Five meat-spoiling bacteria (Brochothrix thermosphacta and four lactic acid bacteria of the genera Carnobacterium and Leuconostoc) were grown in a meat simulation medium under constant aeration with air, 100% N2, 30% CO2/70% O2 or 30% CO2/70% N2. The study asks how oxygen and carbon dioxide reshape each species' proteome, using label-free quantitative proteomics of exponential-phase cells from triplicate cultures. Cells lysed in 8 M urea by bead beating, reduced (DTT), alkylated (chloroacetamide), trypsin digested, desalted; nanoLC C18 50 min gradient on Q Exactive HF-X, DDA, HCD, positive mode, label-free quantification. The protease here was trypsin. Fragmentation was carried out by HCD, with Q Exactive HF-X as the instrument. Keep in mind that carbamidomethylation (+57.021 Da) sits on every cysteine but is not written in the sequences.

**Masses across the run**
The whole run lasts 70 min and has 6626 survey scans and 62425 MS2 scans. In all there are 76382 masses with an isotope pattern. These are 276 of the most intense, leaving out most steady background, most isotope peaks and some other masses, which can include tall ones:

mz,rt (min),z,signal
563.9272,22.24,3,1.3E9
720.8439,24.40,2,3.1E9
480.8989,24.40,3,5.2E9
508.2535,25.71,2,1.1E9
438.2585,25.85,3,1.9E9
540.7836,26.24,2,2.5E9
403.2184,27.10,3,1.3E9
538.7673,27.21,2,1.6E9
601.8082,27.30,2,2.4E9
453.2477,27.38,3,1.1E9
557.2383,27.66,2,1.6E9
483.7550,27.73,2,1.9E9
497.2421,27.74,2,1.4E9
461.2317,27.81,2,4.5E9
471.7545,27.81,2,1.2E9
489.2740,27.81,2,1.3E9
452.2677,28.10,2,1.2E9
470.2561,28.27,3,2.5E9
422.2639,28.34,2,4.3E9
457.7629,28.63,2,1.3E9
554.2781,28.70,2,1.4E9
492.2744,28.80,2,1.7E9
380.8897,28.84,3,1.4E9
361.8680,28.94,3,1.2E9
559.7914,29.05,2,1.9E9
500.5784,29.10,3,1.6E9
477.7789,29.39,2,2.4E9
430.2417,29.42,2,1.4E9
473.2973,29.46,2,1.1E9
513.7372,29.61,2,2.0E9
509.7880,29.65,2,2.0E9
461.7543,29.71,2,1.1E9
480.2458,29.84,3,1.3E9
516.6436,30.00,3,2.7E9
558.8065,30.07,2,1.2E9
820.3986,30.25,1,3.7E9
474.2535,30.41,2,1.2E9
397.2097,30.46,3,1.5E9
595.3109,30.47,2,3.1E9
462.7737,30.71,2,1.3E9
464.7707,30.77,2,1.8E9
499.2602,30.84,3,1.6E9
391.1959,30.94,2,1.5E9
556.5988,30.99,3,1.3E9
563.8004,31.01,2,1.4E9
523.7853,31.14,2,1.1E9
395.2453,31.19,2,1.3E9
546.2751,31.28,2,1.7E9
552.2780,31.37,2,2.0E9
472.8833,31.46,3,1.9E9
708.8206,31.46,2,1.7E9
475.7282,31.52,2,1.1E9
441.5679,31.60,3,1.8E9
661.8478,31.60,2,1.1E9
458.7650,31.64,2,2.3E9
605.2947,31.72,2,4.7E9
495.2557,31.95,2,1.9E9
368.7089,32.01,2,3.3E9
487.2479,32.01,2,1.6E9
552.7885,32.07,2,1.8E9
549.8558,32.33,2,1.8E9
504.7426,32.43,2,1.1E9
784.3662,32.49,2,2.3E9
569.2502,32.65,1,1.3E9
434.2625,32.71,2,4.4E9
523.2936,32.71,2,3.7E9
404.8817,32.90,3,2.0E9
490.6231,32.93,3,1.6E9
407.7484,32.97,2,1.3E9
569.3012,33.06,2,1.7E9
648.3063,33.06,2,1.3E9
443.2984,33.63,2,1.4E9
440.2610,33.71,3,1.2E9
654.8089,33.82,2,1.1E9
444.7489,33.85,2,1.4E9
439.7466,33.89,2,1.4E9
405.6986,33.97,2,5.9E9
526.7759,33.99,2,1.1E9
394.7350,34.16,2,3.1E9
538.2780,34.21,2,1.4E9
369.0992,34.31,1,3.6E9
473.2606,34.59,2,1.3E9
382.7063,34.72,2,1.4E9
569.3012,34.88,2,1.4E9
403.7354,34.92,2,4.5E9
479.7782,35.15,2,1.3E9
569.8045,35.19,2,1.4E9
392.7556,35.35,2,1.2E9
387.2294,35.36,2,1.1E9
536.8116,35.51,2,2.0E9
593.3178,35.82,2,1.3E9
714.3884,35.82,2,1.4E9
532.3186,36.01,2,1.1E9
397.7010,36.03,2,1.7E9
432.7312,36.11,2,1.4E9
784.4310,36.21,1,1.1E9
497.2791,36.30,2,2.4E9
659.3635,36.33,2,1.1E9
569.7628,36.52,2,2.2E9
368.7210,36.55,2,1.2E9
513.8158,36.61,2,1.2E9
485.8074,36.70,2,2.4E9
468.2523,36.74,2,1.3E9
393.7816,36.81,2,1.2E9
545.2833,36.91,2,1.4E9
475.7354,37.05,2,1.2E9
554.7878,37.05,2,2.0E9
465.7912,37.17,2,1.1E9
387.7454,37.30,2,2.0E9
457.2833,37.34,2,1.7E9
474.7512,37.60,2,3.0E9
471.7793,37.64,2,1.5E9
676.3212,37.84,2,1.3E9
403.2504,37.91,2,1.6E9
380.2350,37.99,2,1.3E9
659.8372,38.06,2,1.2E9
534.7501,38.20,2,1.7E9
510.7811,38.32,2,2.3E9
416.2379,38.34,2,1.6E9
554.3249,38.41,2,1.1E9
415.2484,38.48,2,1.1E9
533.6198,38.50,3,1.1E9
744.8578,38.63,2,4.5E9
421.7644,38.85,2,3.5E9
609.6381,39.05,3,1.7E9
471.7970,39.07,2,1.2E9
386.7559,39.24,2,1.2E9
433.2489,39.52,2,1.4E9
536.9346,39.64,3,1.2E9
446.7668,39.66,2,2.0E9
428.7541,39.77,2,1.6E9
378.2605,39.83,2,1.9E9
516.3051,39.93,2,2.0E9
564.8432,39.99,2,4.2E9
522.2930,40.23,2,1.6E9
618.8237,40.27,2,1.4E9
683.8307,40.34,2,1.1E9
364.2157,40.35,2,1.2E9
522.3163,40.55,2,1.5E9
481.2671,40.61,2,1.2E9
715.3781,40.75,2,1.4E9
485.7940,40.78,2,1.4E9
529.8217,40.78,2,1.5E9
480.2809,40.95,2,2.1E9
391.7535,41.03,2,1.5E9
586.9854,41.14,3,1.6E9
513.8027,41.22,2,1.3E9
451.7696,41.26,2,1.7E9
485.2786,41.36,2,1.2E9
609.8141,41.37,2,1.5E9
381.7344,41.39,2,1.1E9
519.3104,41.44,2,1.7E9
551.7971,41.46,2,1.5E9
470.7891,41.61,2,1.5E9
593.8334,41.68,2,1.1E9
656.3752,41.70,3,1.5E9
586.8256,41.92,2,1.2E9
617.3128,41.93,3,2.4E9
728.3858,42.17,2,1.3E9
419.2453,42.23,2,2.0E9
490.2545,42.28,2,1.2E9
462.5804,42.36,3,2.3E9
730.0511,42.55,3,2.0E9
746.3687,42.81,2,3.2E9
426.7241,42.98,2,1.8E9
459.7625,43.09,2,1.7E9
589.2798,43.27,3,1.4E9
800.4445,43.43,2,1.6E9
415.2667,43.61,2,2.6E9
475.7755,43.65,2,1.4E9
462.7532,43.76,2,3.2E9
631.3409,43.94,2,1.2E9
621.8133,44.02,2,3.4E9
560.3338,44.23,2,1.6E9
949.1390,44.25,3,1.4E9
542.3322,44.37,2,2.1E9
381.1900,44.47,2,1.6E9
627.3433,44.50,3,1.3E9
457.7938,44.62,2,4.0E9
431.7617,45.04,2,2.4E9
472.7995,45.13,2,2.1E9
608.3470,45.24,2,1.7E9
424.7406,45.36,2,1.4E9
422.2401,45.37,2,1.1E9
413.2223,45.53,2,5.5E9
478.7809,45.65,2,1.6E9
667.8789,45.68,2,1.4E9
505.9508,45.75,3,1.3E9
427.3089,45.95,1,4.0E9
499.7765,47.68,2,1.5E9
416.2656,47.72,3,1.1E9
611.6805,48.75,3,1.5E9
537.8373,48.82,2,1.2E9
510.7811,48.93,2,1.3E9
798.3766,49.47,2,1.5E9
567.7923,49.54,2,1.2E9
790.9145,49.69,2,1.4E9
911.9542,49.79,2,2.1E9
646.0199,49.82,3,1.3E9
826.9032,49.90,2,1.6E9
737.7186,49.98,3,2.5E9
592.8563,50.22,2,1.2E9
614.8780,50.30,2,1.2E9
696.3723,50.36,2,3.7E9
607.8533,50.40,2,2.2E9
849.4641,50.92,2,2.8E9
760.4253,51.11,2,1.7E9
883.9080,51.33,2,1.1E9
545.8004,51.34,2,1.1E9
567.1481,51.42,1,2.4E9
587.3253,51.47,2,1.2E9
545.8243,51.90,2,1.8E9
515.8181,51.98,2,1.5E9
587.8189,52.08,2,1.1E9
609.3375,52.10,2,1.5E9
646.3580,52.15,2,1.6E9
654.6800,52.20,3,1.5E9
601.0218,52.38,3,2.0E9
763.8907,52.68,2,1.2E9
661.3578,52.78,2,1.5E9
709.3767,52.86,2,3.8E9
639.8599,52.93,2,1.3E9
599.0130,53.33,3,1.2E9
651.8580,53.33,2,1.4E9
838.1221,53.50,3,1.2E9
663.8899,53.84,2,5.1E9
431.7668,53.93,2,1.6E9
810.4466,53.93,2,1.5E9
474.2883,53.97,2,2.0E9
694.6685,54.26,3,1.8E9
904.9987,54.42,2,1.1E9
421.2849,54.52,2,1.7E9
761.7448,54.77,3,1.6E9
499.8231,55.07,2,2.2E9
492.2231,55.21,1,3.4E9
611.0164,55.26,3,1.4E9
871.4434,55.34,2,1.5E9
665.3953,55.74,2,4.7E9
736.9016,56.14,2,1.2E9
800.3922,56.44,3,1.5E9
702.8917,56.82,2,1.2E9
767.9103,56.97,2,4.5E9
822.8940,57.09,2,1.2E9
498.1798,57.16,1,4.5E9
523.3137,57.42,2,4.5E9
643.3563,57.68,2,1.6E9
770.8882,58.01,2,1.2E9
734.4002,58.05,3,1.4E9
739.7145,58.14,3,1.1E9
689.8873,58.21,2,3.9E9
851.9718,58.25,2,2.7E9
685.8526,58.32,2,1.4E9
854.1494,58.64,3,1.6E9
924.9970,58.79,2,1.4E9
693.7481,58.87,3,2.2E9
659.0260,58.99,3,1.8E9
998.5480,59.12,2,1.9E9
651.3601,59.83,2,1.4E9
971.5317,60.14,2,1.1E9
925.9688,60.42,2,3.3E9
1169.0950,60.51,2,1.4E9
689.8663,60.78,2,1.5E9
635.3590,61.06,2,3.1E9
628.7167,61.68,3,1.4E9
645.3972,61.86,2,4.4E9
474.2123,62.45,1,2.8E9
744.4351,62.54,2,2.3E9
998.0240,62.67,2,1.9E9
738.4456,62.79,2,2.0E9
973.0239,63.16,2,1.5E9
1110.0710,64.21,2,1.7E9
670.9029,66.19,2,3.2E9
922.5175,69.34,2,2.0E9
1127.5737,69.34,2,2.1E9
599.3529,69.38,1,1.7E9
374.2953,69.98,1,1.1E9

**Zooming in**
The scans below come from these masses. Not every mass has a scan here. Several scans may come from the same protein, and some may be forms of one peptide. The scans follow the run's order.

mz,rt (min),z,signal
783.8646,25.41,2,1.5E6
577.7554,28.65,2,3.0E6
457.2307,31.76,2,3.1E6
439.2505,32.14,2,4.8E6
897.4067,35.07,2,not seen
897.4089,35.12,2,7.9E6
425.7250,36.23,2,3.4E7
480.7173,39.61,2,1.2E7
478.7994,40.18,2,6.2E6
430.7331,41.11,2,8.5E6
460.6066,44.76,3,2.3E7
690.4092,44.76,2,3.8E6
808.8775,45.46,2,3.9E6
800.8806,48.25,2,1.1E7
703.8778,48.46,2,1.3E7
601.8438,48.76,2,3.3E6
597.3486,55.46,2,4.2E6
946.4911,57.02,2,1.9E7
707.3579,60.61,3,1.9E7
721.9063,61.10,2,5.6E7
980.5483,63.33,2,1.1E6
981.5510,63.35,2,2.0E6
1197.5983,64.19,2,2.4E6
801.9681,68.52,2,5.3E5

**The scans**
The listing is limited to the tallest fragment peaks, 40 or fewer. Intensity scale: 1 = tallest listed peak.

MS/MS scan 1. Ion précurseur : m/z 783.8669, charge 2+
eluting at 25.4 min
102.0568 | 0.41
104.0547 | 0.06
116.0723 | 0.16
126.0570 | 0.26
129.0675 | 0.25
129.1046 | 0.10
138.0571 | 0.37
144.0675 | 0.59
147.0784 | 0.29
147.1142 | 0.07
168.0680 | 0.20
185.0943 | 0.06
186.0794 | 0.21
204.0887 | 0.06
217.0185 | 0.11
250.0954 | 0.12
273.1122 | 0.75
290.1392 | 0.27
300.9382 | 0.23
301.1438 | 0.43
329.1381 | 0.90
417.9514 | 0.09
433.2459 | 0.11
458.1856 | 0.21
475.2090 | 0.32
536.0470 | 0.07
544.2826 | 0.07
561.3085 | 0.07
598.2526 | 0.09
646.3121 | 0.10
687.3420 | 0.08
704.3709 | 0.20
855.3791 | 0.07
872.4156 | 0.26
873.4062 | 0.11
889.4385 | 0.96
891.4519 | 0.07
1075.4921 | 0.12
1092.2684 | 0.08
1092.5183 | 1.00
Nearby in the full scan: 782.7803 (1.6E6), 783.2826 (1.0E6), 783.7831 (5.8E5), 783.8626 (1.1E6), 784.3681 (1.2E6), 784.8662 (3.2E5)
What each peak is: no ion series assigned
Assignment: no reliable match

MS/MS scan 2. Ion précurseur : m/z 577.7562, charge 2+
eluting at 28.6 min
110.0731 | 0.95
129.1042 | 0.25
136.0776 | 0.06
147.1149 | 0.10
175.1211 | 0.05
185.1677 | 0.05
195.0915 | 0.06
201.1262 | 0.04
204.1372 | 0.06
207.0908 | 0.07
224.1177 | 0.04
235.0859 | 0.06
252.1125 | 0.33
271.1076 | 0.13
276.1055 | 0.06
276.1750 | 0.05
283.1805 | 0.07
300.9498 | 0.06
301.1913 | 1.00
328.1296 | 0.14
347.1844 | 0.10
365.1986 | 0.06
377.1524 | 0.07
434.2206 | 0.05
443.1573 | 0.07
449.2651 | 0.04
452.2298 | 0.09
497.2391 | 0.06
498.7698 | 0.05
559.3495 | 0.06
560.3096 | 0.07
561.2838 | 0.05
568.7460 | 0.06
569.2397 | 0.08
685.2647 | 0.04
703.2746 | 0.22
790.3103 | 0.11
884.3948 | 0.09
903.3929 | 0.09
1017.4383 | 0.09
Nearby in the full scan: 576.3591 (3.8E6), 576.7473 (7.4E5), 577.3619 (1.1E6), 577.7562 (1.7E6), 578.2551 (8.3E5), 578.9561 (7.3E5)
What each peak is: 110.07 is Imm-H; 136.08 is Imm-Y; 195.09 is int. GH; 201.13 is int. LS; 224.12 is a2; 235.09 is b2-NH3; 252.11 is b2; 271.11 is y2; 328.13 is y3; 347.18 is b3-H2O; 365.20 is b3; 434.22 is b4-H2O; 443.16 is y4; 452.23 is b4; 568.75 is prec-H2O++; 569.24 is prec-NH3++; 685.26 is y6-H2O; 703.27 is y6; 790.31 is y7; 884.39 is b8; 903.39 is y8; 1017.44 is y9
Assignment: HNLSPYDGHD
Chance of being right: 99%
Source protein: N(4)-(Beta-N-acetylglucosaminyl)-L-asparaginase (RAK27_09585, A0AAW9K367)

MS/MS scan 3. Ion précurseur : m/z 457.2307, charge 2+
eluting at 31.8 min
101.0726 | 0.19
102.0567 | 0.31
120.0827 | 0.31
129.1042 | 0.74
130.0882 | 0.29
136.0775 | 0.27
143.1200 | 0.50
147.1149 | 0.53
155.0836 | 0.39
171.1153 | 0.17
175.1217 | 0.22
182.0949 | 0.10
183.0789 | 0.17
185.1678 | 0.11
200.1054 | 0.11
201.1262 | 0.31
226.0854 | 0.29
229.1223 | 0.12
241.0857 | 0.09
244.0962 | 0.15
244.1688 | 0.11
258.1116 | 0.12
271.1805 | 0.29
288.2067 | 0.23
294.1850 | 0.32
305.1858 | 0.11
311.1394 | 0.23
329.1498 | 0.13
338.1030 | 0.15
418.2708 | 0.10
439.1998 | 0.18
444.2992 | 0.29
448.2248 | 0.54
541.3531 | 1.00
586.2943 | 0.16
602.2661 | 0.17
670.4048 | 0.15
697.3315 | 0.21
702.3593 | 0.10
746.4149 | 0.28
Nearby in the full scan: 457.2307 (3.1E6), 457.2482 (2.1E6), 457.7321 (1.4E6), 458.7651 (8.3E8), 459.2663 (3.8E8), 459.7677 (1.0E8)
What each peak is: 101.07 is a1; 120.08 is Imm-F; 130.09 is y1-NH3; 136.08 is Imm-Y; 147.11 is y1; 182.09 is b2-H2O; 183.08 is b2-NH3; 200.11 is b2; 294.19 is y2; 311.14 is b3-NH3; 439.20 is b4-H2O; 448.22 is prec-H2O++; 586.29 is y4; 602.27 is b5-H2O; 697.33 is y5-NH3
Assignment: QAQEYFK
Chance of being right: 95%
Source protein: Tetratricopeptide repeat protein (RAK27_16475, A0AAW9JTR7)

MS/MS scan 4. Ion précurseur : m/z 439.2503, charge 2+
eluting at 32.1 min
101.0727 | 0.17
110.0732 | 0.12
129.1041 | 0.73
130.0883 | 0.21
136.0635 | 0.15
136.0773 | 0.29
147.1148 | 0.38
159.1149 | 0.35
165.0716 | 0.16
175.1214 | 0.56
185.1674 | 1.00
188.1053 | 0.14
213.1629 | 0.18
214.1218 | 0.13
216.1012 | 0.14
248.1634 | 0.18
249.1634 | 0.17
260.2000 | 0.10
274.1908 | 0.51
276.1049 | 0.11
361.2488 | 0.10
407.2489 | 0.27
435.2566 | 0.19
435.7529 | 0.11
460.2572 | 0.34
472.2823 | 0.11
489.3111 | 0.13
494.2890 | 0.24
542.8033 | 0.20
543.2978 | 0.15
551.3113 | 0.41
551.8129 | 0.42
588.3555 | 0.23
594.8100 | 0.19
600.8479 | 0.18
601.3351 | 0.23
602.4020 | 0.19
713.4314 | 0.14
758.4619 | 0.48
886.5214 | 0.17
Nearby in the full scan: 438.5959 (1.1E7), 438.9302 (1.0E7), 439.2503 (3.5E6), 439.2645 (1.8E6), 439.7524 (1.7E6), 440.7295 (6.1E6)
What each peak is: 101.07 is Imm-Q; 129.10 is y1-H2O; 130.09 is y1-NH3; 147.11 is y1; 248.16 is y2; 276.10 is b2; 361.25 is y3; 407.25 is prec-CH4SO++; 472.28 is y4-NH3; 489.31 is y4; 713.43 is y6-NH3
Assignment: M(ox)QIQLTK
Chance of being right: 90%
Source protein: Diaminopimelate epimerase (dapF, A0AAW9K2Y6)

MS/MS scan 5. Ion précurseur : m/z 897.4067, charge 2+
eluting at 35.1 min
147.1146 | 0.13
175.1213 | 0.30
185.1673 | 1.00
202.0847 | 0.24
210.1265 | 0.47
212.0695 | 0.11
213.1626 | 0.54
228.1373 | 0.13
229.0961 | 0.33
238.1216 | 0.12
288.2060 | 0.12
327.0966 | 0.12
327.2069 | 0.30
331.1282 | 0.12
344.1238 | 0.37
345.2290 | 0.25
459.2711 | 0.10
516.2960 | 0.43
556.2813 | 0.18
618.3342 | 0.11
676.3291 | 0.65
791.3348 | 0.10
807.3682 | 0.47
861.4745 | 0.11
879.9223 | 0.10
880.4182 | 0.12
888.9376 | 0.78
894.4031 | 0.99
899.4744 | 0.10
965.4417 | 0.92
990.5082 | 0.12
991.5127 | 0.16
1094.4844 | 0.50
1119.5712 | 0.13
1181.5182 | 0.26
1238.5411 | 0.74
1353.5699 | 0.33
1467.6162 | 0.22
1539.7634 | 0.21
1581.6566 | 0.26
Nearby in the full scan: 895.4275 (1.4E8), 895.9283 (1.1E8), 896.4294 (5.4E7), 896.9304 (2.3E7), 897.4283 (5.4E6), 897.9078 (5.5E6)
What each peak is: 175.12 is y1; 185.17 is a2; 213.16 is b2; 228.14 is int. IN; 229.10 is int. NN; 288.21 is y2; 327.21 is b3; 344.12 is int. NND; 345.23 is y3; 459.27 is y4; 516.30 is y5; 556.28 is b5; 676.33 is y6; 791.33 is y15++; 807.37 is y7; 894.40 is y8; 965.44 is y9; 1094.48 is y10; 1181.52 is y11; 1238.54 is y12; 1353.57 is y13; 1467.62 is y14; 1581.66 is y15
Assignment: VINNDGSEASMCGNGLR
Chance of being right: 90%
Source protein: Diaminopimelate epimerase (dapF, A0AAW9K2Y6)

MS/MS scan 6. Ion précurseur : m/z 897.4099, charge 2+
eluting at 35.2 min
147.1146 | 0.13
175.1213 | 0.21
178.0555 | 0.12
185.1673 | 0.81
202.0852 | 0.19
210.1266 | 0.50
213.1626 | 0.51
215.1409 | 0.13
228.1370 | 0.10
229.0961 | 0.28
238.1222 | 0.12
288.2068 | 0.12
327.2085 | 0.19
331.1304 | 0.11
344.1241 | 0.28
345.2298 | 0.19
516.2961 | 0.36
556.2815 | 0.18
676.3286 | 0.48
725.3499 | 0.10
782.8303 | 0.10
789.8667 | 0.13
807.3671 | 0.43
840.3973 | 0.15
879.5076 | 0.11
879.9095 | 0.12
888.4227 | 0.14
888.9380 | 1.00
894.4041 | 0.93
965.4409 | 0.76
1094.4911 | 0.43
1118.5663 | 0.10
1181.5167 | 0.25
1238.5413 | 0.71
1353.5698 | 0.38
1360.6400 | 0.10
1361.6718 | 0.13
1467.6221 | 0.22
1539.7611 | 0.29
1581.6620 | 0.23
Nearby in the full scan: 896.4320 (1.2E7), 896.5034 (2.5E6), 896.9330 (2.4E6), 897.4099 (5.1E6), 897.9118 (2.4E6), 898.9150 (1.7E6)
The same precursor as scan 5 and at about the same time. Recurring here: scan 5's y8, y9, y10, y11, y12, y13, y14 and y15.
What each peak is: 175.12 is y1; 185.17 is a2; 213.16 is b2; 228.14 is int. IN; 229.10 is int. NN; 288.21 is y2; 327.21 is b3; 344.12 is int. NND; 345.23 is y3; 516.30 is y5; 556.28 is b5; 676.33 is y6; 807.37 is y7; 894.40 is y8; 965.44 is y9; 1094.49 is y10; 1181.52 is y11; 1238.54 is y12; 1353.57 is y13; 1467.62 is y14; 1581.66 is y15
Assignment: VINNDGSEASMCGNGLR
Chance of being right: 99%
Source protein: Diaminopimelate epimerase (dapF, A0AAW9K2Y6)

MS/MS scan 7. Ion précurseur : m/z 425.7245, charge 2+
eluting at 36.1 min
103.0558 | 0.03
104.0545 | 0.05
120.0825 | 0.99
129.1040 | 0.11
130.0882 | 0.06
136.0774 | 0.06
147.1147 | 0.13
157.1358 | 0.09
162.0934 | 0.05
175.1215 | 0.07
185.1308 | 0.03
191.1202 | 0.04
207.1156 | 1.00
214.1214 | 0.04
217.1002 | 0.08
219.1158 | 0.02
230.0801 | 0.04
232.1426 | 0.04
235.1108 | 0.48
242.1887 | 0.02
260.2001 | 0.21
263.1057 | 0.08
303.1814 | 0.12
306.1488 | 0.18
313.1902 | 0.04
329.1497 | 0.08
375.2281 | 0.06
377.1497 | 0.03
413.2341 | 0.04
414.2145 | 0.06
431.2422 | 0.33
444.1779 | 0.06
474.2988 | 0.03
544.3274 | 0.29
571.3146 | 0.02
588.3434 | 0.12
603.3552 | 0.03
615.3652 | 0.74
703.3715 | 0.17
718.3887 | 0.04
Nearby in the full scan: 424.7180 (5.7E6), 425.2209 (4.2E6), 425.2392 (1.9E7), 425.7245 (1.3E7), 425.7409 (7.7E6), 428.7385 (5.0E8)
What each peak is: 120.08 is Imm-F; 129.10 is y1-H2O; 130.09 is y1-NH3; 147.11 is y1; 235.11 is a2; 242.19 is y2-H2O; 260.20 is y2; 263.11 is b2; 329.15 is int. DNV; 375.23 is y3; 377.15 is b3; 444.18 is int. DNVD; 474.30 is y4; 571.31 is y5-NH3; 588.34 is y5; 703.37 is y6
Assignment: FDNVDIK
Chance of being right: 99%
Source protein: Diaminopimelate epimerase (dapF, A0AAW9K2Y6)
Probable co-eluting peptide: SFAIQAGR (2+, m/z 425.24): 175.12 is y1; 232.14 is y2; 303.18 is y3; 306.15 is b3; 431.24 is y4; 544.33 is y5; 615.37 is y6

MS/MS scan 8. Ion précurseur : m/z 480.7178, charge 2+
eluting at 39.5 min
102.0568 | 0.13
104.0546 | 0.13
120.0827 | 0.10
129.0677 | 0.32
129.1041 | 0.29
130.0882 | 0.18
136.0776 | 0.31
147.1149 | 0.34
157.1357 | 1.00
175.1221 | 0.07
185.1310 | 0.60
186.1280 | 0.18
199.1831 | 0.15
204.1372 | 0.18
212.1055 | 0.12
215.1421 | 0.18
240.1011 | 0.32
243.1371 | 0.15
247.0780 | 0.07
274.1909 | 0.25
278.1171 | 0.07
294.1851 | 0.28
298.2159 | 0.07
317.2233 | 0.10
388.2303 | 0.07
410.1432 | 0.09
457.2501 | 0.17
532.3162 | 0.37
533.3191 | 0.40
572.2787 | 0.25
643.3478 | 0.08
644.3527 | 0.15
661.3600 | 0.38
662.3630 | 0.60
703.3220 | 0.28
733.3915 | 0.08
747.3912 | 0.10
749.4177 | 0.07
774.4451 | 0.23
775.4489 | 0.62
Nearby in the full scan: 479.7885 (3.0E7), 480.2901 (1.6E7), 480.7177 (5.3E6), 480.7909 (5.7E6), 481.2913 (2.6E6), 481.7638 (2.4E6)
What each peak is: 102.06 is a1; 104.05 is Imm-M; 120.08 is Imm-F; 129.10 is y1-H2O; 130.09 is y1-NH3; 136.08 is Imm-Y; 147.11 is y1; 240.10 is b2-H2O; 294.19 is y2; 410.14 is int. MDY; 457.25 is y3; 572.28 is y4; 703.32 is y5
Assignment: EQMDYFK
Chance of being right: 99%
Source protein: Diaminopimelate epimerase (dapF, A0AAW9K2Y6)
Probable co-eluting peptide: ALIEGGTLGK (2+, m/z 479.79): 185.13 is b2; 204.14 is y2; 298.22 is b3; 317.22 is y3; 532.32 is y6; 661.36 is y7; 774.45 is y8

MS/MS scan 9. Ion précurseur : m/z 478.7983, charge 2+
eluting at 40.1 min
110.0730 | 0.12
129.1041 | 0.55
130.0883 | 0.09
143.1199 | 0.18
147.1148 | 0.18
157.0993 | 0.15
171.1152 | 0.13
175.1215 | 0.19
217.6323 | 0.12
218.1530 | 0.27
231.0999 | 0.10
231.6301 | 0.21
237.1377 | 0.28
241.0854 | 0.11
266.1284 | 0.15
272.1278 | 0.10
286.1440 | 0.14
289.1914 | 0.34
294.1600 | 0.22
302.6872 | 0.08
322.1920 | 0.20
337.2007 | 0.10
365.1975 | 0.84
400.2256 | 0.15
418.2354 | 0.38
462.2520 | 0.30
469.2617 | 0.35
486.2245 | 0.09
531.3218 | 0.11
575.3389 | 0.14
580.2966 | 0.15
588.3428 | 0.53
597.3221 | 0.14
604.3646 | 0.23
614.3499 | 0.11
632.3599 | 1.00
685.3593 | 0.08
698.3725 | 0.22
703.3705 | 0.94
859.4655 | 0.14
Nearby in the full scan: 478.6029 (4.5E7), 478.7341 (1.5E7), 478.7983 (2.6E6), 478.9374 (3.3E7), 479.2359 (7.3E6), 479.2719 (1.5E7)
What each peak is: 130.09 is y1-NH3; 143.12 is a2; 147.11 is y1; 171.12 is b2; 337.20 is y6++
Assignment: AVLLVANEK
Chance of being right: 40%
Source protein: Tetratricopeptide repeat protein (RAK27_16475, A0AAW9JTR7), if the peptide is right

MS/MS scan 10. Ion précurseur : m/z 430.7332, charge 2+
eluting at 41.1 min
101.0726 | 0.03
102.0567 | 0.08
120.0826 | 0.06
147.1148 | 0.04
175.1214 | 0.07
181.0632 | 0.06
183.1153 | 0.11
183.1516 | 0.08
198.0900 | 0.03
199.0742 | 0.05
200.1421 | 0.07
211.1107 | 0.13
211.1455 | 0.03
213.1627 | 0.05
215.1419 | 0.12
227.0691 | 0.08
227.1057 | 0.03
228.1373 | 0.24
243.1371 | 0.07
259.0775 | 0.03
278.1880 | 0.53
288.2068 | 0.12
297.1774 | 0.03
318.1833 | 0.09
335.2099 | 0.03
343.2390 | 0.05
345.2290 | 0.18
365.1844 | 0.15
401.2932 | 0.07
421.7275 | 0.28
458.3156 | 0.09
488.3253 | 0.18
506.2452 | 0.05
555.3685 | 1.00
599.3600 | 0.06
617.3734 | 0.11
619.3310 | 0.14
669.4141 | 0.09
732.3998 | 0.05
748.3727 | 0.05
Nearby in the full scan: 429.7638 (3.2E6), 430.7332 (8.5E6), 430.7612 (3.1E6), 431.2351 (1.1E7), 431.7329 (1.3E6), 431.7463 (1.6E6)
What each peak is: 101.07 is a1; 102.06 is Imm-E; 227.07 is b2-NH3; 288.21 is y2; 365.18 is b6++; 401.29 is y3; 421.73 is prec-H2O++; 488.33 is y4; 599.36 is y5-H2O; 617.37 is y5; 732.40 is y6
Assignment: QDESLRL
Chance of being right: 99%
Source protein: Cation:proton antiporter (RAK27_02245, A0AAW9JM61)

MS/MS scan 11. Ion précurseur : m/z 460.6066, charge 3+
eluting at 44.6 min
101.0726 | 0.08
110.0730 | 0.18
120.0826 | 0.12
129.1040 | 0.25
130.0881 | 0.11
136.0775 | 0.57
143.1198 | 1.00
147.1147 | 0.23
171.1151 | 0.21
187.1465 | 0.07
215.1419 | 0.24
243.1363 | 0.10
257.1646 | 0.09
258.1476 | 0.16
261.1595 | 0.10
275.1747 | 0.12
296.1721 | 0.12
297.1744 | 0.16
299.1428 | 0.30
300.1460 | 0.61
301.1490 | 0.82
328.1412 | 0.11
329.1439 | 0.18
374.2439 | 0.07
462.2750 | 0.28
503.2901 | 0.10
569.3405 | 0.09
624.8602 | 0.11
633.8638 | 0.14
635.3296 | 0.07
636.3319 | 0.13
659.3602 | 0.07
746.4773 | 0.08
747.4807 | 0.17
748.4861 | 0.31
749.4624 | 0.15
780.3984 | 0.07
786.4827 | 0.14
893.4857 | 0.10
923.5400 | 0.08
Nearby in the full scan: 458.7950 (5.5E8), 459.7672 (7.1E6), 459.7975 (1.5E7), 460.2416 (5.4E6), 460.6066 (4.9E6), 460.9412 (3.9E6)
What each peak is: 101.07 is Imm-Q; 110.07 is Imm-H; 129.10 is y1-H2O; 130.09 is y1-NH3; 147.11 is y1; 215.14 is a2; 243.14 is b2; 257.16 is y2-H2O; 258.15 is y2-NH3; 275.17 is y2; 374.24 is y3; 462.28 is y8++; 569.34 is y10++; 624.86 is y11-H2O++; 633.86 is y11++; 780.40 is b7; 786.48 is y7; 893.49 is b8; 923.54 is y8
Assignment: IETLHADLLVQK
Chance of being right: 99%
Source protein: Diaminopimelate epimerase (dapF, A0AAW9K2Y6)

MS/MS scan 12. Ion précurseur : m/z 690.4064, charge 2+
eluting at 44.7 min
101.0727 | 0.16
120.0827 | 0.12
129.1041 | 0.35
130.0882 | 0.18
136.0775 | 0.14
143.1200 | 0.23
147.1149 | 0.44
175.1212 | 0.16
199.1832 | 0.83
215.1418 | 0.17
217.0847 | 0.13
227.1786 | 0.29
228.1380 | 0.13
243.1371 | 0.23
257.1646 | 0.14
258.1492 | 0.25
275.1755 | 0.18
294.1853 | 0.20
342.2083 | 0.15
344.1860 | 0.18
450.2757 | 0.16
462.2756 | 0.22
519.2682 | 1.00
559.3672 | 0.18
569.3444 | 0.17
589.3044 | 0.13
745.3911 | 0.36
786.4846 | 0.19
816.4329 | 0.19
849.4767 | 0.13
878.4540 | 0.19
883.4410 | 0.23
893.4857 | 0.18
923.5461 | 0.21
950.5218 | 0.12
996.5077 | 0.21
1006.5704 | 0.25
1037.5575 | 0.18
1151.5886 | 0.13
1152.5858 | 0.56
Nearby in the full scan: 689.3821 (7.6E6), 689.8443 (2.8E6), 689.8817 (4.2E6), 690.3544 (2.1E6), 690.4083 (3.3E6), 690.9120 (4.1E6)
Same neutral mass as scan 11, at another charge and at about the same time. Shared peaks include that scan's b2, b8, y1, y2, y7, y8, y8++ and y10++.
What each peak is: 101.07 is Imm-Q; 129.10 is y1-H2O; 130.09 is y1-NH3; 147.11 is y1; 215.14 is a2; 243.14 is b2; 257.16 is y2-H2O; 258.15 is y2-NH3; 275.18 is y2; 342.21 is int. DLL; 344.19 is b3; 462.28 is y8++; 569.34 is y10++; 786.48 is y7; 893.49 is b8; 923.55 is y8; 1006.57 is b9
Assignment: IETLHADLLVQK
Chance of being right: 99%
Source protein: Diaminopimelate epimerase (dapF, A0AAW9K2Y6)
Probable co-eluting peptide: RPNTDELGLEQAGVEVGER (3+, m/z 690.35): 175.12 is y1; 589.30 is y5; 745.39 is y7; 816.43 is y8; 883.44 is b8

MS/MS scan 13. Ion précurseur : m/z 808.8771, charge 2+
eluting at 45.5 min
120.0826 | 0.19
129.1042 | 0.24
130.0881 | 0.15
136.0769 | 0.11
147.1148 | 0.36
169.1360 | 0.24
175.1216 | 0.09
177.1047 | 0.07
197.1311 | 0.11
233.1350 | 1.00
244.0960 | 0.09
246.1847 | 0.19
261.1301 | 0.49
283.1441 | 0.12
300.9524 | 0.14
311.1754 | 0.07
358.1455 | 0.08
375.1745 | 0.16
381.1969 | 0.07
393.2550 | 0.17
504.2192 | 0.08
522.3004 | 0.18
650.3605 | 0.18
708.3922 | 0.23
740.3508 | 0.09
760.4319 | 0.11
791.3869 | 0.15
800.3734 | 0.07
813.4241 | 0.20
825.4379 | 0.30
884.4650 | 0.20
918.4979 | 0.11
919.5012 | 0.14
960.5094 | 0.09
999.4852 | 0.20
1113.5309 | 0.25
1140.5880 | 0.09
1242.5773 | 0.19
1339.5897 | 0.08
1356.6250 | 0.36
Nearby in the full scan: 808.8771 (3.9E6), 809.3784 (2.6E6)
What each peak is: 120.08 is Imm-F; 129.10 is y1-H2O; 130.09 is y1-NH3; 136.08 is Imm-Y; 147.11 is y1; 197.13 is b2-CH4SO; 233.14 is a2; 244.10 is int. NE; 246.18 is y2; 261.13 is b2; 311.18 is b3-CH4SO; 358.15 is b3-NH3; 375.17 is b3; 393.26 is y3; 504.22 is b4; 522.30 is y4; 650.36 is y5; 813.42 is y6; 884.47 is y7; 999.49 is y8; 1113.53 is y9; 1242.58 is y10; 1339.59 is y11-NH3; 1356.63 is y11
Assignment: M(ox)LNENDAYQEFVK
Chance of being right: 99%
Source protein: Diaminopimelate epimerase (dapF, A0AAW9K2Y6)

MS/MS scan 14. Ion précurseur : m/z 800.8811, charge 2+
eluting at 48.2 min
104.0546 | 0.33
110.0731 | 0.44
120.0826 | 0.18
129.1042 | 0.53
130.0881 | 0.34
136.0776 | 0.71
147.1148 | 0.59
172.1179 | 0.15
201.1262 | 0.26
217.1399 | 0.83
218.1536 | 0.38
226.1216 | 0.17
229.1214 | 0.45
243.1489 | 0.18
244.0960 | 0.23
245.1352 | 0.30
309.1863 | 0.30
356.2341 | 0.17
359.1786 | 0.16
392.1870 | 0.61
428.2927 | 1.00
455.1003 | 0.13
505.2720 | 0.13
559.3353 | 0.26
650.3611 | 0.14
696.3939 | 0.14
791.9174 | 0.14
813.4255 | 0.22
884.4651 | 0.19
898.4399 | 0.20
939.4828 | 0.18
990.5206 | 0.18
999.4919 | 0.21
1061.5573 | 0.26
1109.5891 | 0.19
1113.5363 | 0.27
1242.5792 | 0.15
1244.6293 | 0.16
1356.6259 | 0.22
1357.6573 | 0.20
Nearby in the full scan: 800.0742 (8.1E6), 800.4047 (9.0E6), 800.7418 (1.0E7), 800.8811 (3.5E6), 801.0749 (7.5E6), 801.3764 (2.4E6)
Relative to scan 13, this peptide measures about 15.99 Da lighter. Recurring here: scan 13's y1, y5, y6, y7, y8, y9, y10 and y11. Shifted by that mass: scan 13's b2 to 245.14, b3 to 359.18.
What each peak is: 104.05 is Imm-M; 120.08 is Imm-F; 129.10 is y1-H2O; 130.09 is y1-NH3; 136.08 is Imm-Y; 147.11 is y1; 217.14 is a2; 244.10 is int. NE; 245.14 is b2; 359.18 is b3; 505.27 is y4-NH3; 650.36 is y5; 813.43 is y6; 884.47 is y7; 999.49 is y8; 1113.54 is y9; 1242.58 is y10; 1356.63 is y11
Assignment: MLNENDAYQEFVK
Chance of being right: 99%
Source protein: Diaminopimelate epimerase (dapF, A0AAW9K2Y6)
Probable co-eluting peptide: IDYIVHQM(ox)AMAGLDQHMPLAK (3+, m/z 800.07): 218.15 is y2; 229.12 is b2; 392.19 is b3; 428.29 is y4; 559.34 is y5; 696.39 is y6; 939.48 is y8; 1109.59 is y10

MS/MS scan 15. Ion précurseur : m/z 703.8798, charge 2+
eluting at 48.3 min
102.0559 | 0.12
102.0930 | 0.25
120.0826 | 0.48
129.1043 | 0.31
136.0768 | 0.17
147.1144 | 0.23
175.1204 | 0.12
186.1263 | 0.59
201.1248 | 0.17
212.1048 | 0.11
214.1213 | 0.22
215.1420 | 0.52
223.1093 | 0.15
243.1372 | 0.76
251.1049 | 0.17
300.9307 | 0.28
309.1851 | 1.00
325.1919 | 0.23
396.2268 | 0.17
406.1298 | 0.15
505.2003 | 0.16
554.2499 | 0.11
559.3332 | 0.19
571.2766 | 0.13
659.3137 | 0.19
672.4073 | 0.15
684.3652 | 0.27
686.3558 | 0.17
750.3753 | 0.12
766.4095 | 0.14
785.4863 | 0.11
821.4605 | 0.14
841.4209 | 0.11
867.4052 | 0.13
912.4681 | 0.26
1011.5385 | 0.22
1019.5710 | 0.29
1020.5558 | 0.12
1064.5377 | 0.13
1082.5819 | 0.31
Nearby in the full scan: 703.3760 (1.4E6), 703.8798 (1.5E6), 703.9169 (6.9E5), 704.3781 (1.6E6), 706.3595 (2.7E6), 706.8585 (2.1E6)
What each peak is: 102.06 is Imm-E; 175.12 is y1; 212.10 is b2; 325.19 is b3; 396.23 is b4; 766.41 is b8; 841.42 is y7; 912.47 is y8; 1011.54 is y9; 1064.54 is y10-H2O; 1082.58 is y10
Assignment: NPIAVAEALSHER
Chance of being right: 99%
Source protein: N(4)-(Beta-N-acetylglucosaminyl)-L-asparaginase (RAK27_09585, A0AAW9K367)

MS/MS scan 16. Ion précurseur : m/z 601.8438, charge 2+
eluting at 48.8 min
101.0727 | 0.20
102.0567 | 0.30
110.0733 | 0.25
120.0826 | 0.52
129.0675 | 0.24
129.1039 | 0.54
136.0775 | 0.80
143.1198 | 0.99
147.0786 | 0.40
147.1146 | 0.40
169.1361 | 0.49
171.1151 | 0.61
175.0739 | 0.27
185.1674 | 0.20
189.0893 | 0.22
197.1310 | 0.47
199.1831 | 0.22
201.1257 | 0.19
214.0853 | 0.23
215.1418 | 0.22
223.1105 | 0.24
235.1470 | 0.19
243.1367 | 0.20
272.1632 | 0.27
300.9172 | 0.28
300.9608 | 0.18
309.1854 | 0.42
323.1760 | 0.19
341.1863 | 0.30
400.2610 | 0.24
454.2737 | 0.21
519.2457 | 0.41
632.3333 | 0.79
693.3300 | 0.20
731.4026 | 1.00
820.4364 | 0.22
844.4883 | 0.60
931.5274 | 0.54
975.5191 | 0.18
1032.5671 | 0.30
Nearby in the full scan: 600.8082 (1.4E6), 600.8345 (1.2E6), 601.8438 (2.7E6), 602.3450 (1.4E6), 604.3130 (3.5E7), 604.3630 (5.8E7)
What each peak is: 102.06 is Imm-E; 129.10 is y1-H2O; 143.12 is a2; 147.11 is y1; 171.12 is b2; 189.09 is int. TS; 197.13 is int. LT-H2O; 201.13 is int. SL; 215.14 is int. LT; 272.16 is b3; 341.19 is b4-H2O; 454.27 is b5-H2O; 519.25 is y4; 632.33 is y5; 731.40 is y6; 844.49 is y7; 931.53 is y8; 1032.57 is y9
Assignment: GLTSLVLNEEK
Chance of being right: 99%
Source protein: Tetratricopeptide repeat protein (RAK27_16475, A0AAW9JTR7)

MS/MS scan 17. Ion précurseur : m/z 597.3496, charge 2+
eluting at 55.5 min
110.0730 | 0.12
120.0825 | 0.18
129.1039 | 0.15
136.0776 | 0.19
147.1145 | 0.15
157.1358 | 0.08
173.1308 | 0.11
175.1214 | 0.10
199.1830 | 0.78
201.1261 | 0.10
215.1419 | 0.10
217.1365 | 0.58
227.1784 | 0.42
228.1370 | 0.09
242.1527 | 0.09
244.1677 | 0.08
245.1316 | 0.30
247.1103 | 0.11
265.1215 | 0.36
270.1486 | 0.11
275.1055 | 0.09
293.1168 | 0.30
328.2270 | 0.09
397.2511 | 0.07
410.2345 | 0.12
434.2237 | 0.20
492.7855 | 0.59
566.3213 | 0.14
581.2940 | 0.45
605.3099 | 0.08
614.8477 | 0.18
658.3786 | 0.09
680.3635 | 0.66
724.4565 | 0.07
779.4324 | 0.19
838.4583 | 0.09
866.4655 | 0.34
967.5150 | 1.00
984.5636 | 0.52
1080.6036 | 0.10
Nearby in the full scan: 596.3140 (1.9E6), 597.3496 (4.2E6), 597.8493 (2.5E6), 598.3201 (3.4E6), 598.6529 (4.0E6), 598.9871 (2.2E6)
What each peak is: 120.08 is Imm-F; 175.12 is y1; 199.18 is a2; 215.14 is int. LT; 227.18 is b2; 328.23 is b3; 397.25 is b4-H2O; 434.22 is y4; 581.29 is y5; 680.36 is y6; 779.43 is y7; 866.47 is y8; 967.52 is y9; 1080.60 is y10
Assignment: ILTSVVFGMAR
Chance of being right: 99%
Source protein: Phosphate transport system permease protein (pstC, A0AAW9K1V0)

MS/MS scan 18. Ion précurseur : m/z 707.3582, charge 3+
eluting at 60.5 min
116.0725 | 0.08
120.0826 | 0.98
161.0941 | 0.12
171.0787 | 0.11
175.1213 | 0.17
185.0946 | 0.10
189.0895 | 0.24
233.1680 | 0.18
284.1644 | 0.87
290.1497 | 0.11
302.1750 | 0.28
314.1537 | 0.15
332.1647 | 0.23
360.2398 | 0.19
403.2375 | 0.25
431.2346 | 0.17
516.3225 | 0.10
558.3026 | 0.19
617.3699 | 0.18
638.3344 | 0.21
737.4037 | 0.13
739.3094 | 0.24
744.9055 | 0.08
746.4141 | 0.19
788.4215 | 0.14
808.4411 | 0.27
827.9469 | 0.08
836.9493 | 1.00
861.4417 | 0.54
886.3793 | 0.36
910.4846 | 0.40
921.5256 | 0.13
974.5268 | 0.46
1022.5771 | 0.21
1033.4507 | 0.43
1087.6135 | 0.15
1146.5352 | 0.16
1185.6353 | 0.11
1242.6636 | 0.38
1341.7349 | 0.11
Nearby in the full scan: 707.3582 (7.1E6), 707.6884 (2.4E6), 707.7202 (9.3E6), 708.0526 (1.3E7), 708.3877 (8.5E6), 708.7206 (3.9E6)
What each peak is: 120.08 is Imm-F; 175.12 is y1; 290.15 is y2; 403.24 is y3; 516.32 is y4; 617.37 is y5; 739.31 is b7; 746.41 is y6; 861.44 is y7; 886.38 is b8; 974.53 is y8; 1033.45 is b9; 1087.61 is y9; 1146.54 is b10
Assignment: VHGSENDFFILDETLLDR
Chance of being right: 99%
Source protein: Diaminopimelate epimerase (dapF, A0AAW9K2Y6)
Probable co-eluting peptide: STIFPSFVGYTIAVYDGRK (3+, m/z 707.72): 189.09 is b2; 302.18 is b3; 360.24 is y3; 638.33 is y5; 737.40 is y6; 808.44 is y7; 921.53 is y8; 1022.58 is y9; 1185.64 is y10; 1242.66 is y11; 1341.73 is y12

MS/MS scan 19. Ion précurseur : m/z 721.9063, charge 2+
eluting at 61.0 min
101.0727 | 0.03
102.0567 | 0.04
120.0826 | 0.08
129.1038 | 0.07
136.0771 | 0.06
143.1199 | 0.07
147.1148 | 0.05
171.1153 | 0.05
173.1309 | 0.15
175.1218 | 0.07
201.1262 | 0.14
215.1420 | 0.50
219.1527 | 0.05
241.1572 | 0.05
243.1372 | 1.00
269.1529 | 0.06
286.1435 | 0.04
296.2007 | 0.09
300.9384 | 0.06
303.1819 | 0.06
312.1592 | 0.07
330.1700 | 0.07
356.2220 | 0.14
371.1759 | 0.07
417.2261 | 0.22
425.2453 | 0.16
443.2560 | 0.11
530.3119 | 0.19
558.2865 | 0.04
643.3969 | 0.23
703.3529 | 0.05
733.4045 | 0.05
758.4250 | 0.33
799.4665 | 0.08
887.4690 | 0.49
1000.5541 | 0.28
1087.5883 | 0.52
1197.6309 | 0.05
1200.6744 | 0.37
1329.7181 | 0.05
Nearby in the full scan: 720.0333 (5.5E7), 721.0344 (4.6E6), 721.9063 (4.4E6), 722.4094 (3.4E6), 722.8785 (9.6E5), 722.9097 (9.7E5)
What each peak is: 101.07 is Imm-Q; 102.06 is Imm-E; 173.13 is int. LS-CO; 175.12 is y1; 201.13 is int. LS; 215.14 is a2; 243.14 is b2; 303.18 is y2; 312.16 is int. ELS-H2O; 330.17 is int. ELS; 356.22 is b3; 417.23 is y3; 425.25 is b4-H2O; 443.26 is b4; 530.31 is y4; 643.40 is y5; 758.43 is y6; 887.47 is y7; 1000.55 is y8; 1087.59 is y9; 1200.67 is y10; 1329.72 is y11
Assignment: IELSLEDLLNQR
Chance of being right: 99%
Source protein: Diaminopimelate epimerase (dapF, A0AAW9K2Y6)

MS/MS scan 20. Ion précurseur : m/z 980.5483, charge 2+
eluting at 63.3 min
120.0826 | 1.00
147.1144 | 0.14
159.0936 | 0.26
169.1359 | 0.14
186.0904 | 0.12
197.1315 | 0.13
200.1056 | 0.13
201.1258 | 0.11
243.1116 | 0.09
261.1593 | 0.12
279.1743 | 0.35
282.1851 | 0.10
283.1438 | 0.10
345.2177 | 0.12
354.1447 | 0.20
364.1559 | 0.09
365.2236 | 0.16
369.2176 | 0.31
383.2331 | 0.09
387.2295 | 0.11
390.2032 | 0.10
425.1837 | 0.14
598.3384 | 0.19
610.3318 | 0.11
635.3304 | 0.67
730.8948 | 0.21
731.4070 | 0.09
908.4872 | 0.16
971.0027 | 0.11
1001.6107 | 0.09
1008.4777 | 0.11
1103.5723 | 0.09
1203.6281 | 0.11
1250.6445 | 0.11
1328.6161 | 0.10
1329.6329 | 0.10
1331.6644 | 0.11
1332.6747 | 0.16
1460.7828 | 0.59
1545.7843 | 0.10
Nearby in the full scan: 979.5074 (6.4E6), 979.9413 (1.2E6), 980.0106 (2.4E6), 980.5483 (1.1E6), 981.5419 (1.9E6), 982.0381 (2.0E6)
What each peak is: 120.08 is Imm-F; 147.11 is y1; 201.13 is b2; 282.19 is b3-H2O; 369.22 is b4-H2O; 387.23 is b4; 730.89 is y13++; 1103.57 is y10; 1250.64 is y11; 1460.78 is y13
Assignment: ISVSLPLFDETNAALLEK
Chance of being right: 90%
Source protein: Class C sortase (CNY62_04235, A0A1D2LLJ2, Brochothrix thermosphacta)

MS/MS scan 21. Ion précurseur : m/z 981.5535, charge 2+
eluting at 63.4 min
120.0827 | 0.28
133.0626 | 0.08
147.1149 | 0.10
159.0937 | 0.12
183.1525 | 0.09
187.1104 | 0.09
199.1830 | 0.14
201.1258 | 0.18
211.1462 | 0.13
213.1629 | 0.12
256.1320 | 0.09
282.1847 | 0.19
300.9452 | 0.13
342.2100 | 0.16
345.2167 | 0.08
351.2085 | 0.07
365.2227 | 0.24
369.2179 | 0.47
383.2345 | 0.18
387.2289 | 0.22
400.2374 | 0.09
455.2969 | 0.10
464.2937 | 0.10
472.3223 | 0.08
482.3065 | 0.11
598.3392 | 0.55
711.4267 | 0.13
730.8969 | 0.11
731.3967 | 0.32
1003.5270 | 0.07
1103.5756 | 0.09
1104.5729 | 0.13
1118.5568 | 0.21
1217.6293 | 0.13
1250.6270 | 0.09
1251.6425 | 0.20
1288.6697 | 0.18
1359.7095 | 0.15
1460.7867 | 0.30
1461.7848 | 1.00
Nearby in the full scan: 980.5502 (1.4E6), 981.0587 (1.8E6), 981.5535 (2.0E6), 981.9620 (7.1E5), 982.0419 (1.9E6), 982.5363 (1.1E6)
What each peak is: 120.08 is Imm-F; 147.11 is y1; 201.13 is b2; 282.18 is b3-H2O; 369.22 is b4-H2O; 387.23 is b4; 482.31 is b5-H2O; 730.90 is y13++; 731.40 is y13++ iso1; 1103.58 is y10; 1104.57 is y10 iso1; 1460.79 is y13; 1461.78 is y13 iso1
Assignment: ISVSLPLFDETNAALLEK picked at isotope +2
Chance of being right: 90%
Source protein: Class C sortase (CNY62_04235, A0A1D2LLJ2, Brochothrix thermosphacta)

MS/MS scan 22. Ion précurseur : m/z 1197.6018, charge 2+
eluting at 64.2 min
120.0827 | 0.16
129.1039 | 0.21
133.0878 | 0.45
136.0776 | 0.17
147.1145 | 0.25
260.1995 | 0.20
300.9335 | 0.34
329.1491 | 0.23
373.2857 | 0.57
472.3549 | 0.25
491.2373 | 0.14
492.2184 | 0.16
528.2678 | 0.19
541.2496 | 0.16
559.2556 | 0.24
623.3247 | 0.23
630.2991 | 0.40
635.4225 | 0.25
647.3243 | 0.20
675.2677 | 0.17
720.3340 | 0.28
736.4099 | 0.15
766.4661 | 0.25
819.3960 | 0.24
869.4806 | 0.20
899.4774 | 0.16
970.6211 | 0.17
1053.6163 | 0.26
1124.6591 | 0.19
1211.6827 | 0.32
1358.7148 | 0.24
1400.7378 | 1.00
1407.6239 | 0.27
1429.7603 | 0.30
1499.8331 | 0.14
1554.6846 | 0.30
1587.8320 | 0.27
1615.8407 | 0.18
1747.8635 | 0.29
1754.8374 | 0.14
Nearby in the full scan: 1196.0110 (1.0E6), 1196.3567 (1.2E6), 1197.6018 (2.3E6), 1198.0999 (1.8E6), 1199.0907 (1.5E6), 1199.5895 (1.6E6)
What each peak is: 120.08 is Imm-F; 129.10 is a2; 136.08 is Imm-Y; 147.11 is y1; 260.20 is y2; 373.29 is y3; 472.35 is y4; 559.26 is b6-NH3; 630.30 is b7-NH3; 635.42 is y5; 647.32 is b7; 766.47 is y6; 1053.62 is y9; 1124.66 is y10; 1211.68 is y11; 1358.71 is y12; 1429.76 is y13; 1587.83 is y15; 1747.86 is y16
Assignment: GVGFTNACGTAM(ox)SASSLMYVLLK
Chance of being right: 90%
Source protein: Diaminopimelate epimerase (dapF, A0AAW9K2Y6)

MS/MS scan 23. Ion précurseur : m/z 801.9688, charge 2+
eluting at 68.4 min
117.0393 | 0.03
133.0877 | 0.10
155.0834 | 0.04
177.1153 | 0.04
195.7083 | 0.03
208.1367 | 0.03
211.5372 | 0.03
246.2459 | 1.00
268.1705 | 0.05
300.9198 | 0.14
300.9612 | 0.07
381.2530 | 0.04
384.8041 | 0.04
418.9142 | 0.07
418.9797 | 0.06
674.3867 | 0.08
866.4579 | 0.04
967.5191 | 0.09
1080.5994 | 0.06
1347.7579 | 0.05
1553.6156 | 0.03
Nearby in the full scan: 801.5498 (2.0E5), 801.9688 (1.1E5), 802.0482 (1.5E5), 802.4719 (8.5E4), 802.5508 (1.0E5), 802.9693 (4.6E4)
Compared with scan 17, this peptide measures about 409.24 Da heavier. Recurring here: that scan's y8, y9 and y10.
What each peak is: 674.39 is y13++; 866.46 is y8; 967.52 is y9; 1080.60 is y10; 1347.76 is y13
Assignment: AAIPGILTSVVFGMAR
Chance of being right: 90%
Source protein: Phosphate transport system permease protein (pstC, A0AAW9K1V0)

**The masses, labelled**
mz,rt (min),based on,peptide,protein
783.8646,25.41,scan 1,not assigned,-
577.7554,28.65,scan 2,HNLSPYDGHD,N(4)-(Beta-N-acetylglucosaminyl)-L-asparaginase (A0AAW9K367)
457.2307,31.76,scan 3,QAQEYFK,Tetratricopeptide repeat protein (A0AAW9JTR7)
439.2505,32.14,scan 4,M(ox)QIQLTK,dapF
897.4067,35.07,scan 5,VINNDGSEASMCGNGLR,dapF
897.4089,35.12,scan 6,VINNDGSEASMCGNGLR,dapF
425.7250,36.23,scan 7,FDNVDIK,dapF
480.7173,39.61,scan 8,EQMDYFK,dapF
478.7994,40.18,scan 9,AVLLVANEK (only a guess),"Tetratricopeptide repeat protein (A0AAW9JTR7), if the peptide is right"
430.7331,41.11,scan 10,QDESLRL,Cation:proton antiporter (A0AAW9JM61)
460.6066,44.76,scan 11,IETLHADLLVQK,dapF
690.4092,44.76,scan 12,IETLHADLLVQK,dapF
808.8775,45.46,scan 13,M(ox)LNENDAYQEFVK,dapF
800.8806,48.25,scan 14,MLNENDAYQEFVK,dapF
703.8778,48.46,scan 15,NPIAVAEALSHER,N(4)-(Beta-N-acetylglucosaminyl)-L-asparaginase (A0AAW9K367)
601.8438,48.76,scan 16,GLTSLVLNEEK,Tetratricopeptide repeat protein (A0AAW9JTR7)
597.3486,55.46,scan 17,ILTSVVFGMAR,pstC
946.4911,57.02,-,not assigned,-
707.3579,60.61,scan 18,VHGSENDFFILDETLLDR,dapF
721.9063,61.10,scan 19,IELSLEDLLNQR,dapF
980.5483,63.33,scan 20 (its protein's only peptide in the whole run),ISVSLPLFDETNAALLEK,Class C sortase (A0A1D2LLJ2) (rests on one peptide)
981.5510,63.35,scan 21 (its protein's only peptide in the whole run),ISVSLPLFDETNAALLEK picked at isotope +2,Class C sortase (A0A1D2LLJ2) (rests on one peptide)
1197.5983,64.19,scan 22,GVGFTNACGTAM(ox)SASSLMYVLLK,dapF
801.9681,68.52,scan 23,AAIPGILTSVVFGMAR,pstC

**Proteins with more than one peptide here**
- Scans 2 and 15: 2 peptides of N(4)-(Beta-N-acetylglucosaminyl)-L-asparaginase (RAK27_09585, A0AAW9K367). These scans cover residues 86-98 and 141-150 of its 317 residues.
- Scans 3 and 16: 2 peptides of Tetratricopeptide repeat protein (RAK27_16475, A0AAW9JTR7). These scans cover residues 155-161 and 178-188 of its 225 residues. Scan 9 may belong here too.
- Scans 4, 5, 6, 7, 8, 11, 12, 13, 14, 18, 19 and 22: 9 peptides of Diaminopimelate epimerase (dapF, A0AAW9K2Y6). These scans cover residues 1-25, 72-88, 98-116, 227-249 and 292-323 of its 332 residues.
- Scans 17 and 23: 2 peptides of Phosphate transport system permease protein (pstC, A0AAW9K1V0). These scans cover residues 213-228 of its 306 residues.